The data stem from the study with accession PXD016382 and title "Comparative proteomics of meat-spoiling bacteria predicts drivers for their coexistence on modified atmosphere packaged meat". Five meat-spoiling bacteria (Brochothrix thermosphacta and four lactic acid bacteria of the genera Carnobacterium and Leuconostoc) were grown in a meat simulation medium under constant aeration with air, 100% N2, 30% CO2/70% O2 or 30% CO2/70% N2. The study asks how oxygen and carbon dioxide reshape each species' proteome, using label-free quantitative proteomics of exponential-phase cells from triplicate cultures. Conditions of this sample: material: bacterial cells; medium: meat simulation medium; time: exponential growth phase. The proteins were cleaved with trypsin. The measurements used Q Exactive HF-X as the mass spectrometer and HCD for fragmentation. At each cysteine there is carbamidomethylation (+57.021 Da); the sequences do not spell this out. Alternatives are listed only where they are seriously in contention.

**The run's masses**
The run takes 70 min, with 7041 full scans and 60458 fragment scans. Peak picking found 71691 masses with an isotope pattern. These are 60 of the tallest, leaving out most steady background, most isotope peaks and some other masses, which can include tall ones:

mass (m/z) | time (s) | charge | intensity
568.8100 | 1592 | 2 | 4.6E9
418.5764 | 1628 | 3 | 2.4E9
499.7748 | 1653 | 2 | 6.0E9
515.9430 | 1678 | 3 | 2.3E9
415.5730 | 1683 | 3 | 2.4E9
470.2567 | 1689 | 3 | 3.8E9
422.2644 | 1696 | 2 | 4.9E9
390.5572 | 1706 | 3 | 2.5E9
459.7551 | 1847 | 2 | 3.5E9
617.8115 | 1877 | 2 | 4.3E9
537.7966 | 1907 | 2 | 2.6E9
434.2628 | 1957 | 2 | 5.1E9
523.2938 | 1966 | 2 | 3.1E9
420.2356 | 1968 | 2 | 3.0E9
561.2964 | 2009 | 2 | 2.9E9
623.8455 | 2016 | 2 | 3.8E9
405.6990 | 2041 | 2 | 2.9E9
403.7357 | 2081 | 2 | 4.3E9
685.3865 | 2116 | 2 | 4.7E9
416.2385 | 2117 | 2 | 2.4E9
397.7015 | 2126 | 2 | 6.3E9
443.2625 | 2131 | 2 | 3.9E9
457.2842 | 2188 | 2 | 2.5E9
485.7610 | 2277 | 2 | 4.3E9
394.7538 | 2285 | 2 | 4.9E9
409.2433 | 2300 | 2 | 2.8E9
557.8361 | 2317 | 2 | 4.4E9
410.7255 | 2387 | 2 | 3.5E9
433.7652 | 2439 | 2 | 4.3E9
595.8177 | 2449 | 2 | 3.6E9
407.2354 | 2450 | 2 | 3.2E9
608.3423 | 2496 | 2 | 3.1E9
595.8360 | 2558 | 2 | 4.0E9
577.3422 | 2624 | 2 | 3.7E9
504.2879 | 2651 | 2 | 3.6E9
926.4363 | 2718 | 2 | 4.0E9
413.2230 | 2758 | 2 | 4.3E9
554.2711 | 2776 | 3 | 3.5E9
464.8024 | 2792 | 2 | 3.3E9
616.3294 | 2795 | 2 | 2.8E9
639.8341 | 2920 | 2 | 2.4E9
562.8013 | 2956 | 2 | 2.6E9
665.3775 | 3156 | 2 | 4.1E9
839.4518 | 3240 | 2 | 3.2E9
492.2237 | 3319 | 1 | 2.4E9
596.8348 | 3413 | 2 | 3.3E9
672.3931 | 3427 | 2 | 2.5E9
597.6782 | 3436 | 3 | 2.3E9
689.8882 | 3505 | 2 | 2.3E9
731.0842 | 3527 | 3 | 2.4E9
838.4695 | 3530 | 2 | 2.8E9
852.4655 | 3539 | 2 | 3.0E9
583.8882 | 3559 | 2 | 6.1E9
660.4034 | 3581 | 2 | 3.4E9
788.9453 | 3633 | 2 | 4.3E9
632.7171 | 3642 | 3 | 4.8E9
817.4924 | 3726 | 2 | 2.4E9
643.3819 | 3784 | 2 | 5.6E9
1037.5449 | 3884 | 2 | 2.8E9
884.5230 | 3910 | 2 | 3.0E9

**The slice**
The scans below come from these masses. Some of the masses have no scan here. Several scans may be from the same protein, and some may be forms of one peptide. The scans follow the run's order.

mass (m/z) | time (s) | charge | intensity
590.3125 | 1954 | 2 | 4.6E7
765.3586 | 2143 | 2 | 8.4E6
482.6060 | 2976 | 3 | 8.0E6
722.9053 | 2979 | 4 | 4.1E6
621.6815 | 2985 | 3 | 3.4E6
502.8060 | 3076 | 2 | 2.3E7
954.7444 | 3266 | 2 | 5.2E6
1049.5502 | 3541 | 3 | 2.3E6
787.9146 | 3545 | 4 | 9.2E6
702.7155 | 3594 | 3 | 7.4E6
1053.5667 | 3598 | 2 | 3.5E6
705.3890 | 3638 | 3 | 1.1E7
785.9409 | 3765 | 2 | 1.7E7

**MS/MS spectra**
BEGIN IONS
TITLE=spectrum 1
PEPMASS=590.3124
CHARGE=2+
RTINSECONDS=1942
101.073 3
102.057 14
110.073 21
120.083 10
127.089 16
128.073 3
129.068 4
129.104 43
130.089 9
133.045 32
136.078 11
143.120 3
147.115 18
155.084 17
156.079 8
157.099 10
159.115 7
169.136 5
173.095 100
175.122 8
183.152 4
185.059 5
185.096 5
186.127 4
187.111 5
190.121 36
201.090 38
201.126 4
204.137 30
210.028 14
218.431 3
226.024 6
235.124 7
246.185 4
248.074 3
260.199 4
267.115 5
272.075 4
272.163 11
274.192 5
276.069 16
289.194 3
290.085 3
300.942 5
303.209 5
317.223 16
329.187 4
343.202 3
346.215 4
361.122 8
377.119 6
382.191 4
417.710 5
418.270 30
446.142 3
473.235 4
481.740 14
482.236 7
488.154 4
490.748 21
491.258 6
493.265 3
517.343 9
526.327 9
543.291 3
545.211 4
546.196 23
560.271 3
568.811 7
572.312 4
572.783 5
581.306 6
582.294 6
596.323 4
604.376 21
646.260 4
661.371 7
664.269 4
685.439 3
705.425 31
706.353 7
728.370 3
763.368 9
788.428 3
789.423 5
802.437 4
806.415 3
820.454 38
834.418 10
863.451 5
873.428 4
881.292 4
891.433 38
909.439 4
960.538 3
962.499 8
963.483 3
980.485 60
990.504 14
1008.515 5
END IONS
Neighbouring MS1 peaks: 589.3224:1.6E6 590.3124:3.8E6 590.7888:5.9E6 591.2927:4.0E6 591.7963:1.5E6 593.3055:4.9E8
Matched peaks: 102.06 = E immonium, 120.08 = F immonium, 129.10 = y1-H2O, 130.09 = y1-NH3, 147.12 = y1, 173.10 = a2, 201.09 = b2, 246.19 = y2, 272.16 = internal-LSA, 317.22 = y3, 517.34 = y5, 581.31 = parent-H2O²⁺, 646.26 = b6-NH3
Putative IDs: {"AENNSFLSAVK": "25%", "TVAAM[+15.9949]TATAQAK": "15%"}
Apparently also in the isolation window: AECDTSVTLGK, 2+, precursor 590.79. Ions: 204.14 = y2, 361.12 = b3, 418.27 = y4, 604.38 = y6, 705.43 = y7, 820.45 = y8, 980.49 = y9

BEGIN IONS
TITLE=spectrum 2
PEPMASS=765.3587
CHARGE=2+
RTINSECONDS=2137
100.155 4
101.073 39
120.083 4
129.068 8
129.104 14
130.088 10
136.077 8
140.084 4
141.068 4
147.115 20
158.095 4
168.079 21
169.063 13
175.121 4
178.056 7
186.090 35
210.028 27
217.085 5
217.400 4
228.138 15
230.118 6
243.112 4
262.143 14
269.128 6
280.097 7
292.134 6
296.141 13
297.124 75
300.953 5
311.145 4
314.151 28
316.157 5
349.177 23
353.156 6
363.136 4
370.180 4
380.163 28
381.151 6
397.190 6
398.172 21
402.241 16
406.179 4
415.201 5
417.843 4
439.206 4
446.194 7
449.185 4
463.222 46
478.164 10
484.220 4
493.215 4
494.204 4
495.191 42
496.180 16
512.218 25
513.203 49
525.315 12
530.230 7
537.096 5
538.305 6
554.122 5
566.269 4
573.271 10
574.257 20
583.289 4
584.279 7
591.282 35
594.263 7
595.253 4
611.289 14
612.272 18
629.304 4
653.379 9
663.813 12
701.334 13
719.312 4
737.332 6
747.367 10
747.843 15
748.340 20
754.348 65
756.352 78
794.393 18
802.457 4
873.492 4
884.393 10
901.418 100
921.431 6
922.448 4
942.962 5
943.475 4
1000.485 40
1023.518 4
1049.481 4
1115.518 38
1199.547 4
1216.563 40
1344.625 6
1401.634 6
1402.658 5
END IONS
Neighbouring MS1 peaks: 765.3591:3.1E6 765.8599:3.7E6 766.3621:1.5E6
Matched peaks: 101.07 = a1, 120.08 = F immonium, 129.10 = y1-H2O, 130.09 = y1-NH3, 136.08 = Y immonium, 147.12 = y1, 158.10 = a2, 168.08 = b2-H2O, 169.06 = b2-NH3, 186.09 = b2, 217.09 = internal-TD, 230.12 = internal-QT, 243.11 = internal-QN, 262.14 = y2, 292.13 = internal-YQ, 296.14 = b3-H2O, 297.12 = b3-NH3, 311.15 = internal-FY, 314.15 = b3, 316.16 = internal-TDV, 349.18 = y3, 397.19 = b4-H2O, 398.17 = b4-NH3, 406.18 = internal-YQN, 415.20 = b4, 439.21 = internal-FYQ, 446.19 = y4-NH3, 463.22 = y4, 493.22 = internal-YQNS, 512.22 = b5-H2O, 513.20 = b5-NH3, 530.23 = b5, 573.27 = y5-H2O, 574.26 = y5-NH3, 591.28 = y5, 611.29 = b6-H2O, 612.27 = b6-NH3, 629.30 = b6, 663.81 = y11-H2O²⁺, 701.33 = y12²⁺, 754.35 = y6, 756.35 = parent-H2O²⁺, 884.39 = y7-NH3, 901.42 = y7, 921.43 = b8-H2O, 1000.49 = y8, 1049.48 = b9-H2O, 1115.52 = y9, 1199.55 = y10-NH3, 1216.56 = y10, 1344.63 = y11
Putative IDs: {"QGQTDVFYQNSDK": "99%"}

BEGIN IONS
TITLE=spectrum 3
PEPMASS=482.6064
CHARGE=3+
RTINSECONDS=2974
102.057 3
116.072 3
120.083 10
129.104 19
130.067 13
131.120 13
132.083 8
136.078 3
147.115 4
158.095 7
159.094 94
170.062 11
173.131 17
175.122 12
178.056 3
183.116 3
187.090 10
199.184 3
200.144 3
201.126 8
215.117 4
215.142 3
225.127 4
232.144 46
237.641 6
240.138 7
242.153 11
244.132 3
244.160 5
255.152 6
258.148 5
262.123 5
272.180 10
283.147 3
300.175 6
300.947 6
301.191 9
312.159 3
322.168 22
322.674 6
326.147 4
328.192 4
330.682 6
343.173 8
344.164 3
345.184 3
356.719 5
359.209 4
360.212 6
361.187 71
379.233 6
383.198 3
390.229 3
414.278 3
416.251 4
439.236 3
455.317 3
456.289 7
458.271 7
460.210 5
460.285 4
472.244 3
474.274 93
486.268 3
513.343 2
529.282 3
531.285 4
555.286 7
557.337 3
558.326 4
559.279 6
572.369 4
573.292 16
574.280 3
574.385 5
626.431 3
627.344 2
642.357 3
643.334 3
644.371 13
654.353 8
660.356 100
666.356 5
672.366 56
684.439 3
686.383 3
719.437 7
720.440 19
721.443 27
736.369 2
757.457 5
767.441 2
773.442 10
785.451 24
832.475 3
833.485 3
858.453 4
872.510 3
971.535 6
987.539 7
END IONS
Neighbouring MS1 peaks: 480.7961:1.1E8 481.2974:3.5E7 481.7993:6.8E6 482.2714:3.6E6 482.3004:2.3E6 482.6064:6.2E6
Matched peaks: 102.06 = E immonium, 158.10 = y1-NH3, 159.09 = W immonium, 173.13 = a2, 175.12 = y1, 183.12 = b2-H2O, 201.13 = b2, 215.12 = y2-NH3, 232.14 = y2, 237.64 = y4²⁺, 240.14 = internal-EK-H2O, 244.13 = internal-KD, 258.15 = internal-EK, 272.18 = internal-IW-CO, 300.18 = internal-IW, 312.16 = b3-H2O, 322.17 = y5-NH3²⁺, 328.19 = internal-DVI, 330.68 = y5²⁺, 344.16 = y3-NH3, 345.18 = internal-SEK, 361.19 = y3, 456.29 = internal-KDVI, 458.27 = b4, 460.21 = internal-SEKD, 472.24 = internal-EKDV, 474.27 = y4, 486.27 = b8²⁺, 555.29 = b5-H2O, 558.33 = y9²⁺, 573.29 = b5, 643.33 = y5-NH3, 644.37 = a6, 654.35 = b6-H2O, 660.36 = y5, 666.36 = y11²⁺, 672.37 = b6, 757.46 = a7, 767.44 = b7-H2O, 773.44 = y6, 785.45 = b7, 872.51 = y7, 971.54 = b8, 987.54 = y8
Putative IDs: {"LSEKDVIWLEGR picked at isotope +1": "99%"}

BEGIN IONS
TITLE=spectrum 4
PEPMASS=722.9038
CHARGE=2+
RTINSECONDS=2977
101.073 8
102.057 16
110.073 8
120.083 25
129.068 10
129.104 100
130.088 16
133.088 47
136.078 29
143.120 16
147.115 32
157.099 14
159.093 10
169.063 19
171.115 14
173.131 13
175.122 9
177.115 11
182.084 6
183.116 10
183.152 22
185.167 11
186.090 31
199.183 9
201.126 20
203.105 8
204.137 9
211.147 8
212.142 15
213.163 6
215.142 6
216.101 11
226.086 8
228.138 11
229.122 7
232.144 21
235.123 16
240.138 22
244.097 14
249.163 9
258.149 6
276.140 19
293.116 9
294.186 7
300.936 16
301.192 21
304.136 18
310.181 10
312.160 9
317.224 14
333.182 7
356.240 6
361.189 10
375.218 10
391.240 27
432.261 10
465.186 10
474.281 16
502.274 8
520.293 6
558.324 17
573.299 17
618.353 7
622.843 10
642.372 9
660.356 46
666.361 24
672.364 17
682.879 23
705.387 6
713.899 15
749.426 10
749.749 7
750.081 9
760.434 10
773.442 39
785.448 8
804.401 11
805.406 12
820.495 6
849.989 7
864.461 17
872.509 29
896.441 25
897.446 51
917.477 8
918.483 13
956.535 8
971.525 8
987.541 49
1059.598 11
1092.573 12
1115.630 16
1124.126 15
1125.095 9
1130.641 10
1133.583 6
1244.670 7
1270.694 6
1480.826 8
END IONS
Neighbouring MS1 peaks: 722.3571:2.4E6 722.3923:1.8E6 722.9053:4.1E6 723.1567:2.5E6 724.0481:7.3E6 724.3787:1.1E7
Matched peaks: 102.06 = E immonium, 159.09 = W immonium, 173.13 = a2, 175.12 = y1, 183.12 = b2-H2O, 201.13 = b2, 232.14 = y2, 312.16 = b3-H2O, 361.19 = y3, 474.28 = y4, 558.32 = y9²⁺, 573.30 = b5, 622.84 = y10²⁺, 660.36 = y5, 666.36 = y11²⁺, 672.36 = b6, 713.90 = parent-H2O²⁺, 773.44 = y6, 785.45 = b7, 872.51 = y7, 971.53 = b8, 987.54 = y8, 1115.63 = y9, 1244.67 = y10, 1270.69 = b11
Putative IDs: {"LSEKDVIWLEGR": "99%"}
Apparently also in the isolation window: GVM[+15.9949]KPIPTLYRPLQSVDIDTKEPFK, 4+, precursor 722.91. Ions: 147.12 = y1, 157.10 = b2, 294.19 = y2, 304.14 = b3, 391.24 = y3, 642.37 = b6, 749.43 = y6, 864.46 = y7, 1092.57 = y9

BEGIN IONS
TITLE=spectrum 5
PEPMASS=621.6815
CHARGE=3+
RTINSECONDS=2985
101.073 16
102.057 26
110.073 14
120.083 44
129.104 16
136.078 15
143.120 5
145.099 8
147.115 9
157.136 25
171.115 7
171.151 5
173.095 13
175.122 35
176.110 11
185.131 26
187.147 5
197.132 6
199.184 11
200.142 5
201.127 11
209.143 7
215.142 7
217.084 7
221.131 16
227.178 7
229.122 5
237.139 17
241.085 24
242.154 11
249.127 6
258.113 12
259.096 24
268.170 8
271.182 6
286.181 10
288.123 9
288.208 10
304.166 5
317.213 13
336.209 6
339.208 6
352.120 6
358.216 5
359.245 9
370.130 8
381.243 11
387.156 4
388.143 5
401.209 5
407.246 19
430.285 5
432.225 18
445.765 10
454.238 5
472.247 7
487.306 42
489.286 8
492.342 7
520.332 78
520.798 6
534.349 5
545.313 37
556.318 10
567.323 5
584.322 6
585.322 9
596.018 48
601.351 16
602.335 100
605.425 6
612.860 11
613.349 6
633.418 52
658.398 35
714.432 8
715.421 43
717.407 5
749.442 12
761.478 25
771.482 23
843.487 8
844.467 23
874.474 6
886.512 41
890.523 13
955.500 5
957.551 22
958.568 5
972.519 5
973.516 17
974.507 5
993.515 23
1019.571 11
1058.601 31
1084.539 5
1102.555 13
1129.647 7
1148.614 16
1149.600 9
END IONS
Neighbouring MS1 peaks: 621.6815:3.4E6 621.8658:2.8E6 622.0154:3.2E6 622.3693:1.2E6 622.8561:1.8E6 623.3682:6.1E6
Matched peaks: 101.07 = Q immonium, 102.06 = E immonium, 110.07 = H immonium, 175.12 = y1, 209.14 = a2, 237.14 = b2, 271.18 = y2-NH3, 288.21 = y2, 317.21 = b6²⁺, 336.21 = b3, 358.22 = y7²⁺, 359.25 = y3, 370.13 = internal-EEE-H2O, 381.24 = b7²⁺, 387.16 = internal-QEE, 388.14 = internal-EEE, 407.25 = b4, 430.29 = y4, 445.77 = b8²⁺, 487.31 = y5, 520.33 = b5, 602.34 = y6, 605.43 = a6, 633.42 = b6, 715.42 = y7, 761.48 = b7, 844.47 = y8, 890.52 = b8, 955.50 = y9-H2O, 973.52 = y9, 1019.57 = b9, 1084.54 = y10-H2O, 1102.56 = y10, 1148.61 = b10
Putative IDs: {"HVVALLQEEEIN[+0.9840]GAALR": "98%"}

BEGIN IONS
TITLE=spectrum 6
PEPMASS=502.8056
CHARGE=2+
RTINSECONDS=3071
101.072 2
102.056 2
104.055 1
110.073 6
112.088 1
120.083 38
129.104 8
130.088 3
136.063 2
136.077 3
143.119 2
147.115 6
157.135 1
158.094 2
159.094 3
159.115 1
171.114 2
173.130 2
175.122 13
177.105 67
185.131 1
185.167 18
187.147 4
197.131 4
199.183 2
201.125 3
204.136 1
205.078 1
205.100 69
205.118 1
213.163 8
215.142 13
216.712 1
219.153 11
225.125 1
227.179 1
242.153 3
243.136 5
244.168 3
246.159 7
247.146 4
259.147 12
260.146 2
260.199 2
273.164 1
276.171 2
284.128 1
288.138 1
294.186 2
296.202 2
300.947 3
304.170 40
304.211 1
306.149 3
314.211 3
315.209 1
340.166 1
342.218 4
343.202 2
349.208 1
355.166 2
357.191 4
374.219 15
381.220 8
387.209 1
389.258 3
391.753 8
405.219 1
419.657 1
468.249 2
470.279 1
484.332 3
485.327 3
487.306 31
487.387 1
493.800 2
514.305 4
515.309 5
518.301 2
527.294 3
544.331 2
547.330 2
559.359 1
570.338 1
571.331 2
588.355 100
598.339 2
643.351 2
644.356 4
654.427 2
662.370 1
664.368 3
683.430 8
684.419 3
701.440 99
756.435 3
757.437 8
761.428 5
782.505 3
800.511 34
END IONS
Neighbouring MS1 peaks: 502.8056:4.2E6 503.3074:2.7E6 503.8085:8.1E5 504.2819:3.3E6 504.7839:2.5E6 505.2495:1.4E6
Matched peaks: 101.07 = Q immonium, 112.09 = R-NH3 immonium, 120.08 = F immonium, 158.09 = y1-NH3, 175.12 = y1, 177.11 = a2, 185.17 = internal-VL-CO, 187.15 = internal-LT-CO, 197.13 = internal-LT-H2O, 205.10 = b2, 213.16 = internal-VL, 215.14 = internal-LT, 219.15 = internal-FV-CO, 242.15 = internal-LQ, 246.16 = y2, 247.15 = internal-FV, 296.20 = internal-VLT-H2O, 304.17 = b3, 314.21 = internal-VLT, 342.22 = y6-H2O²⁺, 343.20 = internal-TLQ, 357.19 = y3-NH3, 374.22 = y3, 391.75 = y7-H2O²⁺, 470.28 = y4-NH3, 487.31 = y4, 493.80 = parent-H2O²⁺, 518.30 = b5, 570.34 = y5-H2O, 571.33 = y5-NH3, 588.36 = y5, 683.43 = y6-H2O, 684.42 = y6-NH3, 701.44 = y6, 782.51 = y7-H2O, 800.51 = y7
Putative IDs: {"GFVLTLQAR": "99%"}

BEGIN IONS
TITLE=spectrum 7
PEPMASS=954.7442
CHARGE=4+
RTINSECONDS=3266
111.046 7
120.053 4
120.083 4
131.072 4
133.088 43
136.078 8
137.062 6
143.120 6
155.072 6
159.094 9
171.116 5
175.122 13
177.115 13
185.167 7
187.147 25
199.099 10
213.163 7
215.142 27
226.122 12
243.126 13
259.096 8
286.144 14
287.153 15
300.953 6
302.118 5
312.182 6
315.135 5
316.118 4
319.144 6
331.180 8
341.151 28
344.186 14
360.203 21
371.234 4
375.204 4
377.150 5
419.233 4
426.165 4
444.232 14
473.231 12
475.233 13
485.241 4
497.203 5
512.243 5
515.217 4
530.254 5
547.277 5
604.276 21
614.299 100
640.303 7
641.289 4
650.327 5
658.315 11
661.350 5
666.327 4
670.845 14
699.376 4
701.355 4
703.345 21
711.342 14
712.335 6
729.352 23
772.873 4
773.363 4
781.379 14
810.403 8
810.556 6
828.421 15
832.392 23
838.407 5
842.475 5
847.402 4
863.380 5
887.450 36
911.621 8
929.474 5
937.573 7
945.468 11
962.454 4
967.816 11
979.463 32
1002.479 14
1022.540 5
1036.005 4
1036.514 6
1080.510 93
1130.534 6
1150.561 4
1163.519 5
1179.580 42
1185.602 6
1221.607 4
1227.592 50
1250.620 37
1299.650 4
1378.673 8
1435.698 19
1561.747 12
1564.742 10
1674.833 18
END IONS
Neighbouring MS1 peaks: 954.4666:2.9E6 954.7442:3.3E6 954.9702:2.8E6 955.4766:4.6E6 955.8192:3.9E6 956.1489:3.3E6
Matched peaks: no assignments
Putative IDs: unidentified

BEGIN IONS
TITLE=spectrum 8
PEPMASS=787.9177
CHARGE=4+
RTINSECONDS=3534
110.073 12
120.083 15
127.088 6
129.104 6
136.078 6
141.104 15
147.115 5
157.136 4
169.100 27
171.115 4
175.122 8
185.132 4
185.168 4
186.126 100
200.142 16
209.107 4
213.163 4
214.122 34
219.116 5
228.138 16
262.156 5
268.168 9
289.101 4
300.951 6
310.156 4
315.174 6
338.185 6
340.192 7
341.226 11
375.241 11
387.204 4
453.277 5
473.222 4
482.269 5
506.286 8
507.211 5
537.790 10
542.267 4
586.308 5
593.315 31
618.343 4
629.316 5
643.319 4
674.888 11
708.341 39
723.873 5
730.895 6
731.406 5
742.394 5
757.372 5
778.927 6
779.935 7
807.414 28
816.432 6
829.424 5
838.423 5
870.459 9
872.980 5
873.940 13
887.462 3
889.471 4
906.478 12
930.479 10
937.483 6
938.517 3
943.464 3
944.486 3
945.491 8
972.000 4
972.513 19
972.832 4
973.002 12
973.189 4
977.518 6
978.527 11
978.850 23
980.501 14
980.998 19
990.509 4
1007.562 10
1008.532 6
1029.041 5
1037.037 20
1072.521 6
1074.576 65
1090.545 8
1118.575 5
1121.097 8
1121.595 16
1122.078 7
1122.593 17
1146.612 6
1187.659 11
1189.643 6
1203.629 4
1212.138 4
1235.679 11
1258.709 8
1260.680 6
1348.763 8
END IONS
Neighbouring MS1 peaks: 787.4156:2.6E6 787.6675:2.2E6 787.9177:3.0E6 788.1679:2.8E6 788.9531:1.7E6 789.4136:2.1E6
Matched peaks: 110.07 = H immonium, 120.08 = F immonium, 136.08 = Y immonium, 141.10 = internal-PA-CO, 157.14 = internal-AI-CO, 169.10 = internal-PA, 171.12 = internal-LG, 175.12 = y1, 185.13 = internal-AI, 186.13 = a2, 209.11 = internal-HA, 214.12 = b2, 228.14 = internal-AGV, 262.16 = y2, 268.17 = internal-PAV, 310.16 = internal-THA, 315.17 = b3, 375.24 = y3, 473.22 = internal-HTSF, 482.27 = internal-PAVVD, 506.29 = y4, 537.79 = y10²⁺, 593.32 = y5, 708.34 = y6, 807.41 = y7, 838.42 = b8-H2O, 889.47 = y8-NH3, 906.48 = y8, 943.46 = b9, 972.51 = y19²⁺, 977.52 = y9, 978.53 = y28³⁺, 980.50 = b19²⁺, 981.00 = b19²⁺ iso1, 1029.04 = y20²⁺, 1037.04 = b20²⁺, 1072.52 = b10-H2O, 1074.58 = y10, 1090.55 = b10, 1121.10 = b22²⁺, 1121.60 = b22²⁺ iso1, 1187.66 = y11, 1203.63 = b11, 1258.71 = y12
Putative IDs: {"NVTTTTHTSFLGAGVYTHAIPAVVDSMISR picked at isotope +2": "99%"}

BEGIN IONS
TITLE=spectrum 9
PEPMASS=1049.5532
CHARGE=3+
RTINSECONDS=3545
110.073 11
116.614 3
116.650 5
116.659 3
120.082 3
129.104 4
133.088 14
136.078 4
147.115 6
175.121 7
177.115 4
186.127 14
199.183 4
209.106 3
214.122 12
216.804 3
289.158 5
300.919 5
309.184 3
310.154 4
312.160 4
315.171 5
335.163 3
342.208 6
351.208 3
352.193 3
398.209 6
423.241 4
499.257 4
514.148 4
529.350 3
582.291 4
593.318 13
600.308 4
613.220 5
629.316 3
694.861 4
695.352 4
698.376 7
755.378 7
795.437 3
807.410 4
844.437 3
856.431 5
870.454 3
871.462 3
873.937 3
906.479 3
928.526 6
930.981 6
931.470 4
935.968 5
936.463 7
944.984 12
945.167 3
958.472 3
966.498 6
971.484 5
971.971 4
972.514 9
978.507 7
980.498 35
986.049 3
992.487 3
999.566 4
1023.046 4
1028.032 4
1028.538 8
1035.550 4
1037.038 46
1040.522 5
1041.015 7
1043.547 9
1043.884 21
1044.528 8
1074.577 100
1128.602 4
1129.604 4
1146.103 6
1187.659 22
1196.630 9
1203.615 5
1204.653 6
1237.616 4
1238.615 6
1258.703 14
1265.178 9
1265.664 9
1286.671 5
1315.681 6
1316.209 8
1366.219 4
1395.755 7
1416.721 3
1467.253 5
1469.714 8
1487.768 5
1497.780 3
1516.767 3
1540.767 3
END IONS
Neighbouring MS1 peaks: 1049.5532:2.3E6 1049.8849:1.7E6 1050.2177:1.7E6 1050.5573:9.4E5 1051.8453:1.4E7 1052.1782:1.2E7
Matched peaks: 110.07 = H immonium, 120.08 = F immonium, 136.08 = Y immonium, 175.12 = y1, 186.13 = a2, 209.11 = internal-HA, 214.12 = b2, 310.15 = internal-THA, 315.17 = b3, 398.21 = b4-H2O, 423.24 = internal-THAI, 499.26 = b5-H2O, 593.32 = y5, 600.31 = b6-H2O, 694.86 = b14²⁺, 698.38 = y13²⁺, 755.38 = b7, 807.41 = y7, 856.43 = b8, 871.46 = y16-NH3²⁺, 906.48 = y8, 935.97 = b18-H2O²⁺, 936.46 = b18-NH3²⁺, 944.98 = b18²⁺, 971.48 = b19-H2O²⁺, 971.97 = b19-NH3²⁺, 972.51 = y19²⁺, 978.51 = y28³⁺, 980.50 = b19²⁺, 1028.03 = b20-H2O²⁺, 1028.54 = b20-NH3²⁺, 1037.04 = b20²⁺, 1043.55 = parent-H2O³⁺, 1043.88 = parent-NH3³⁺, 1074.58 = y10, 1146.10 = y22²⁺, 1187.66 = y11, 1196.63 = y23²⁺, 1203.62 = b11, 1258.70 = y12, 1265.18 = y24²⁺, 1315.68 = y25²⁺, 1366.22 = y26²⁺, 1395.76 = y13, 1416.72 = y27²⁺, 1467.25 = y28²⁺, 1487.77 = b15, 1516.77 = y29²⁺
Putative IDs: {"NVTTTTHTSFLGAGVYTHAIPAVVDSMISR": "99%"}

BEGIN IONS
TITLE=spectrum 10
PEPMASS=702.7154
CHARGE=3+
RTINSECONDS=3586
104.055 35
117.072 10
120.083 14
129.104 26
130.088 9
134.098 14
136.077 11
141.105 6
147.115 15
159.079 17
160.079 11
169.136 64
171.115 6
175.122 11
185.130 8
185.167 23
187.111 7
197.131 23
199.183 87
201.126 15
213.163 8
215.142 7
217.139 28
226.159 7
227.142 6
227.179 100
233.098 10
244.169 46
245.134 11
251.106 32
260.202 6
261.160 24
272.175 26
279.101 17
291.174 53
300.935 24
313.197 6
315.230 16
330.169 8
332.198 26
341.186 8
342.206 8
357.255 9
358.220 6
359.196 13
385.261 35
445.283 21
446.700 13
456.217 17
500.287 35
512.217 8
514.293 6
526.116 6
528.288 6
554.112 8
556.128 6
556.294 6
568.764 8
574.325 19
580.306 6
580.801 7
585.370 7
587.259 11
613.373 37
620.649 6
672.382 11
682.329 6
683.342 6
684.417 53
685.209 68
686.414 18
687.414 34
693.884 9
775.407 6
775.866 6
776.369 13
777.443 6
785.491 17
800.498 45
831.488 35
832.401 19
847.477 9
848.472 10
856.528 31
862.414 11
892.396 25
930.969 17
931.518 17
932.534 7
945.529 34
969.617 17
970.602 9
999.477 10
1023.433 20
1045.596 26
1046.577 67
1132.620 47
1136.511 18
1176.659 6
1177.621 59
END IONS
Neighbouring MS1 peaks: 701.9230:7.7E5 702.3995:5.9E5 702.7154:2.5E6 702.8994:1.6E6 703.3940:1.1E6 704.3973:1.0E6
Matched peaks: 104.06 = M immonium, 129.10 = y1-H2O, 130.09 = y1-NH3, 136.08 = Y immonium, 147.12 = y1, 226.16 = y2-H2O, 227.14 = y2-NH3, 244.17 = y2, 251.11 = a2, 279.10 = b2, 357.26 = y3, 446.70 = b8²⁺, 512.22 = b9²⁺, 568.76 = b10²⁺, 585.37 = y5, 686.41 = y6, 687.41 = y6 iso1, 785.49 = y7, 856.53 = y8, 892.40 = b8, 969.62 = y9, 1023.43 = b9, 1136.51 = b10
Putative IDs: {"DYAGKDNQMLIAVTEVIPK picked at isotope +1": "99%"}

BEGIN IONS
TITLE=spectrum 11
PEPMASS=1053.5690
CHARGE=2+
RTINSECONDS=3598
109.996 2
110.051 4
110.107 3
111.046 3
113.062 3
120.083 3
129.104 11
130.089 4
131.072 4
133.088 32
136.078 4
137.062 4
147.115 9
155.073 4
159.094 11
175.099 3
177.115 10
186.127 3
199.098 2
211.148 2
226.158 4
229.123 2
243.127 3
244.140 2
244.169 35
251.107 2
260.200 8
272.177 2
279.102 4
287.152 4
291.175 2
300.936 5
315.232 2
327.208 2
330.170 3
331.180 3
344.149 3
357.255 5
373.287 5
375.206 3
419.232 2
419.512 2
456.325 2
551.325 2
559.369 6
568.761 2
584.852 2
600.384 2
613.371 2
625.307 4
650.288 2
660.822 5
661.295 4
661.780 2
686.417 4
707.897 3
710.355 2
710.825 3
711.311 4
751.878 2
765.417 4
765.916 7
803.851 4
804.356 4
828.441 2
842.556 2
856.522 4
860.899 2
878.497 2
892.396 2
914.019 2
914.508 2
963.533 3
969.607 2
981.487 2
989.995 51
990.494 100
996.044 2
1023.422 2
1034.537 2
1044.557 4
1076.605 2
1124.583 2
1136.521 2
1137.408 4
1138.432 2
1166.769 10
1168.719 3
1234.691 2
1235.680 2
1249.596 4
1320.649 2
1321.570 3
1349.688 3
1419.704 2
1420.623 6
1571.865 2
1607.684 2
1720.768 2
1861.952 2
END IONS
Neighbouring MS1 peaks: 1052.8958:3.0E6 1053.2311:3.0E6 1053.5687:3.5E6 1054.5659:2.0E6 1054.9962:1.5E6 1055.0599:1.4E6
Matched peaks: 129.10 = y1-H2O, 130.09 = y1-NH3, 136.08 = Y immonium, 147.12 = y1, 226.16 = y2-H2O, 244.17 = y2, 251.11 = a2, 279.10 = b2, 330.17 = internal-VTE, 357.26 = y3, 456.33 = y4, 568.76 = b10²⁺, 625.31 = b11²⁺, 650.29 = b6, 660.82 = b12²⁺, 686.42 = y6, 710.36 = b13²⁺, 751.88 = b14-H2O²⁺, 856.52 = y8, 878.50 = y16²⁺, 892.40 = b8, 914.02 = y17²⁺, 969.61 = y9, 1023.42 = b9, 1044.56 = parent-NH3²⁺, 1136.52 = b10, 1249.60 = b11, 1320.65 = b12, 1419.70 = b13, 1861.95 = b17
Putative IDs: {"DYAGKDNQMLIAVTEVIPK picked at isotope +1": "99%"}

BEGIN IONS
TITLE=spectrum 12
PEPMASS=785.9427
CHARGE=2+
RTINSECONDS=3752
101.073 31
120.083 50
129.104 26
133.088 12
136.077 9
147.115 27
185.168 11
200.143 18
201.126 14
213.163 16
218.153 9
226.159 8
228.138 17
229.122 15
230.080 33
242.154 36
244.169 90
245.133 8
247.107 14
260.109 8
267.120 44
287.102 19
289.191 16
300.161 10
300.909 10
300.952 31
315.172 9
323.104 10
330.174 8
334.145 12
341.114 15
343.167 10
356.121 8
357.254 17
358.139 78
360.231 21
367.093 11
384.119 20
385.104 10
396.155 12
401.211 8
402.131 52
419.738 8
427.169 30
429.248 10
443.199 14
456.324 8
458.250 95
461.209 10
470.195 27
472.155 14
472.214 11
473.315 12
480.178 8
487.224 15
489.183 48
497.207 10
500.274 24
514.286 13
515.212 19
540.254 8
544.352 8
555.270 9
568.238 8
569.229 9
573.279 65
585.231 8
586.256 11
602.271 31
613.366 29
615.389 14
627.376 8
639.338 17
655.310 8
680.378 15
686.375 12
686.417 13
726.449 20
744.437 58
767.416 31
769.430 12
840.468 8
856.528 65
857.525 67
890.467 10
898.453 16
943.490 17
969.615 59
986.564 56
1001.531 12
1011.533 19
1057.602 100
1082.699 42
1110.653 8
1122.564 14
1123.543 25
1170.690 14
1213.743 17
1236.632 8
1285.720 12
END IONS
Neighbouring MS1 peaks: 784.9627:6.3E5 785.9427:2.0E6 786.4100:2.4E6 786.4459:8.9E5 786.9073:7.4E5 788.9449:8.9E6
Matched peaks: 101.07 = Q immonium, 129.10 = y1-H2O, 147.12 = y1, 226.16 = y2-H2O, 230.08 = b2, 244.17 = y2, 330.17 = internal-VTE, 341.11 = b3-NH3, 357.25 = y3, 358.14 = b3, 401.21 = internal-AVTE, 456.32 = y4, 472.16 = b4-NH3, 489.18 = b4, 602.27 = b5, 686.42 = y6, 856.53 = y8, 969.62 = y9, 1082.70 = y10, 1213.74 = y11
Putative IDs: {"DNQMLIAVTEVIPK": "99%"}
Apparently also in the isolation window: DGNDLAEIEAAIAAAK, 2+, precursor 786.41. Ions: 218.15 = y2, 287.10 = b3, 289.19 = y3, 360.23 = y4, 402.13 = b4, 473.32 = y5, 544.35 = y6, 586.26 = b6, 615.39 = y7, 744.44 = y8, 857.53 = y9, 986.56 = y10, 1057.60 = y11, 1170.69 = y12, 1285.72 = y13

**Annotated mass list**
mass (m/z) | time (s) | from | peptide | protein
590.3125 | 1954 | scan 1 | AENNSFLSAVK (only a guess) | -
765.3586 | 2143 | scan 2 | QGQTDVFYQNSDK | pduO
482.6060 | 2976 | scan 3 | LSEKDVIWLEGR picked at isotope +1 | pduO
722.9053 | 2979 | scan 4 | LSEKDVIWLEGR | pduO
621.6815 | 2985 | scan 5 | HVVALLQEEEIN[+0.9840]GAALR | pduO
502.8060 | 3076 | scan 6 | GFVLTLQAR | gcvPA
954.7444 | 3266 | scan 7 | unassigned | -
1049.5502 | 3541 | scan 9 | NVTTTTHTSFLGAGVYTHAIPAVVDSMISR | gcvPA
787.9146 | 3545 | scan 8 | NVTTTTHTSFLGAGVYTHAIPAVVDSMISR picked at isotope +2 | gcvPA
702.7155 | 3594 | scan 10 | DYAGKDNQMLIAVTEVIPK picked at isotope +1 | gcvPA
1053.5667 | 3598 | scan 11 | DYAGKDNQMLIAVTEVIPK picked at isotope +1 | gcvPA
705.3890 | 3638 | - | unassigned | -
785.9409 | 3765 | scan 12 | DNQMLIAVTEVIPK | gcvPA

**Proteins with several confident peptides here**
- Scans 2, 3, 4 and 5: 3 peptides of Corrinoid adenosyltransferase (pduO, A0A1D2KHX5). These scans cover residues 84-95, 134-150 and 170-182 of its 187 residues.
- Scans 6, 8, 9, 10, 11 and 12: 4 peptides of Probable glycine dehydrogenase (decarboxylating) subunit 1 (gcvPA, A0A1D2LBI4). These scans cover residues 65-94, 308-316 and 416-434 of its 448 residues.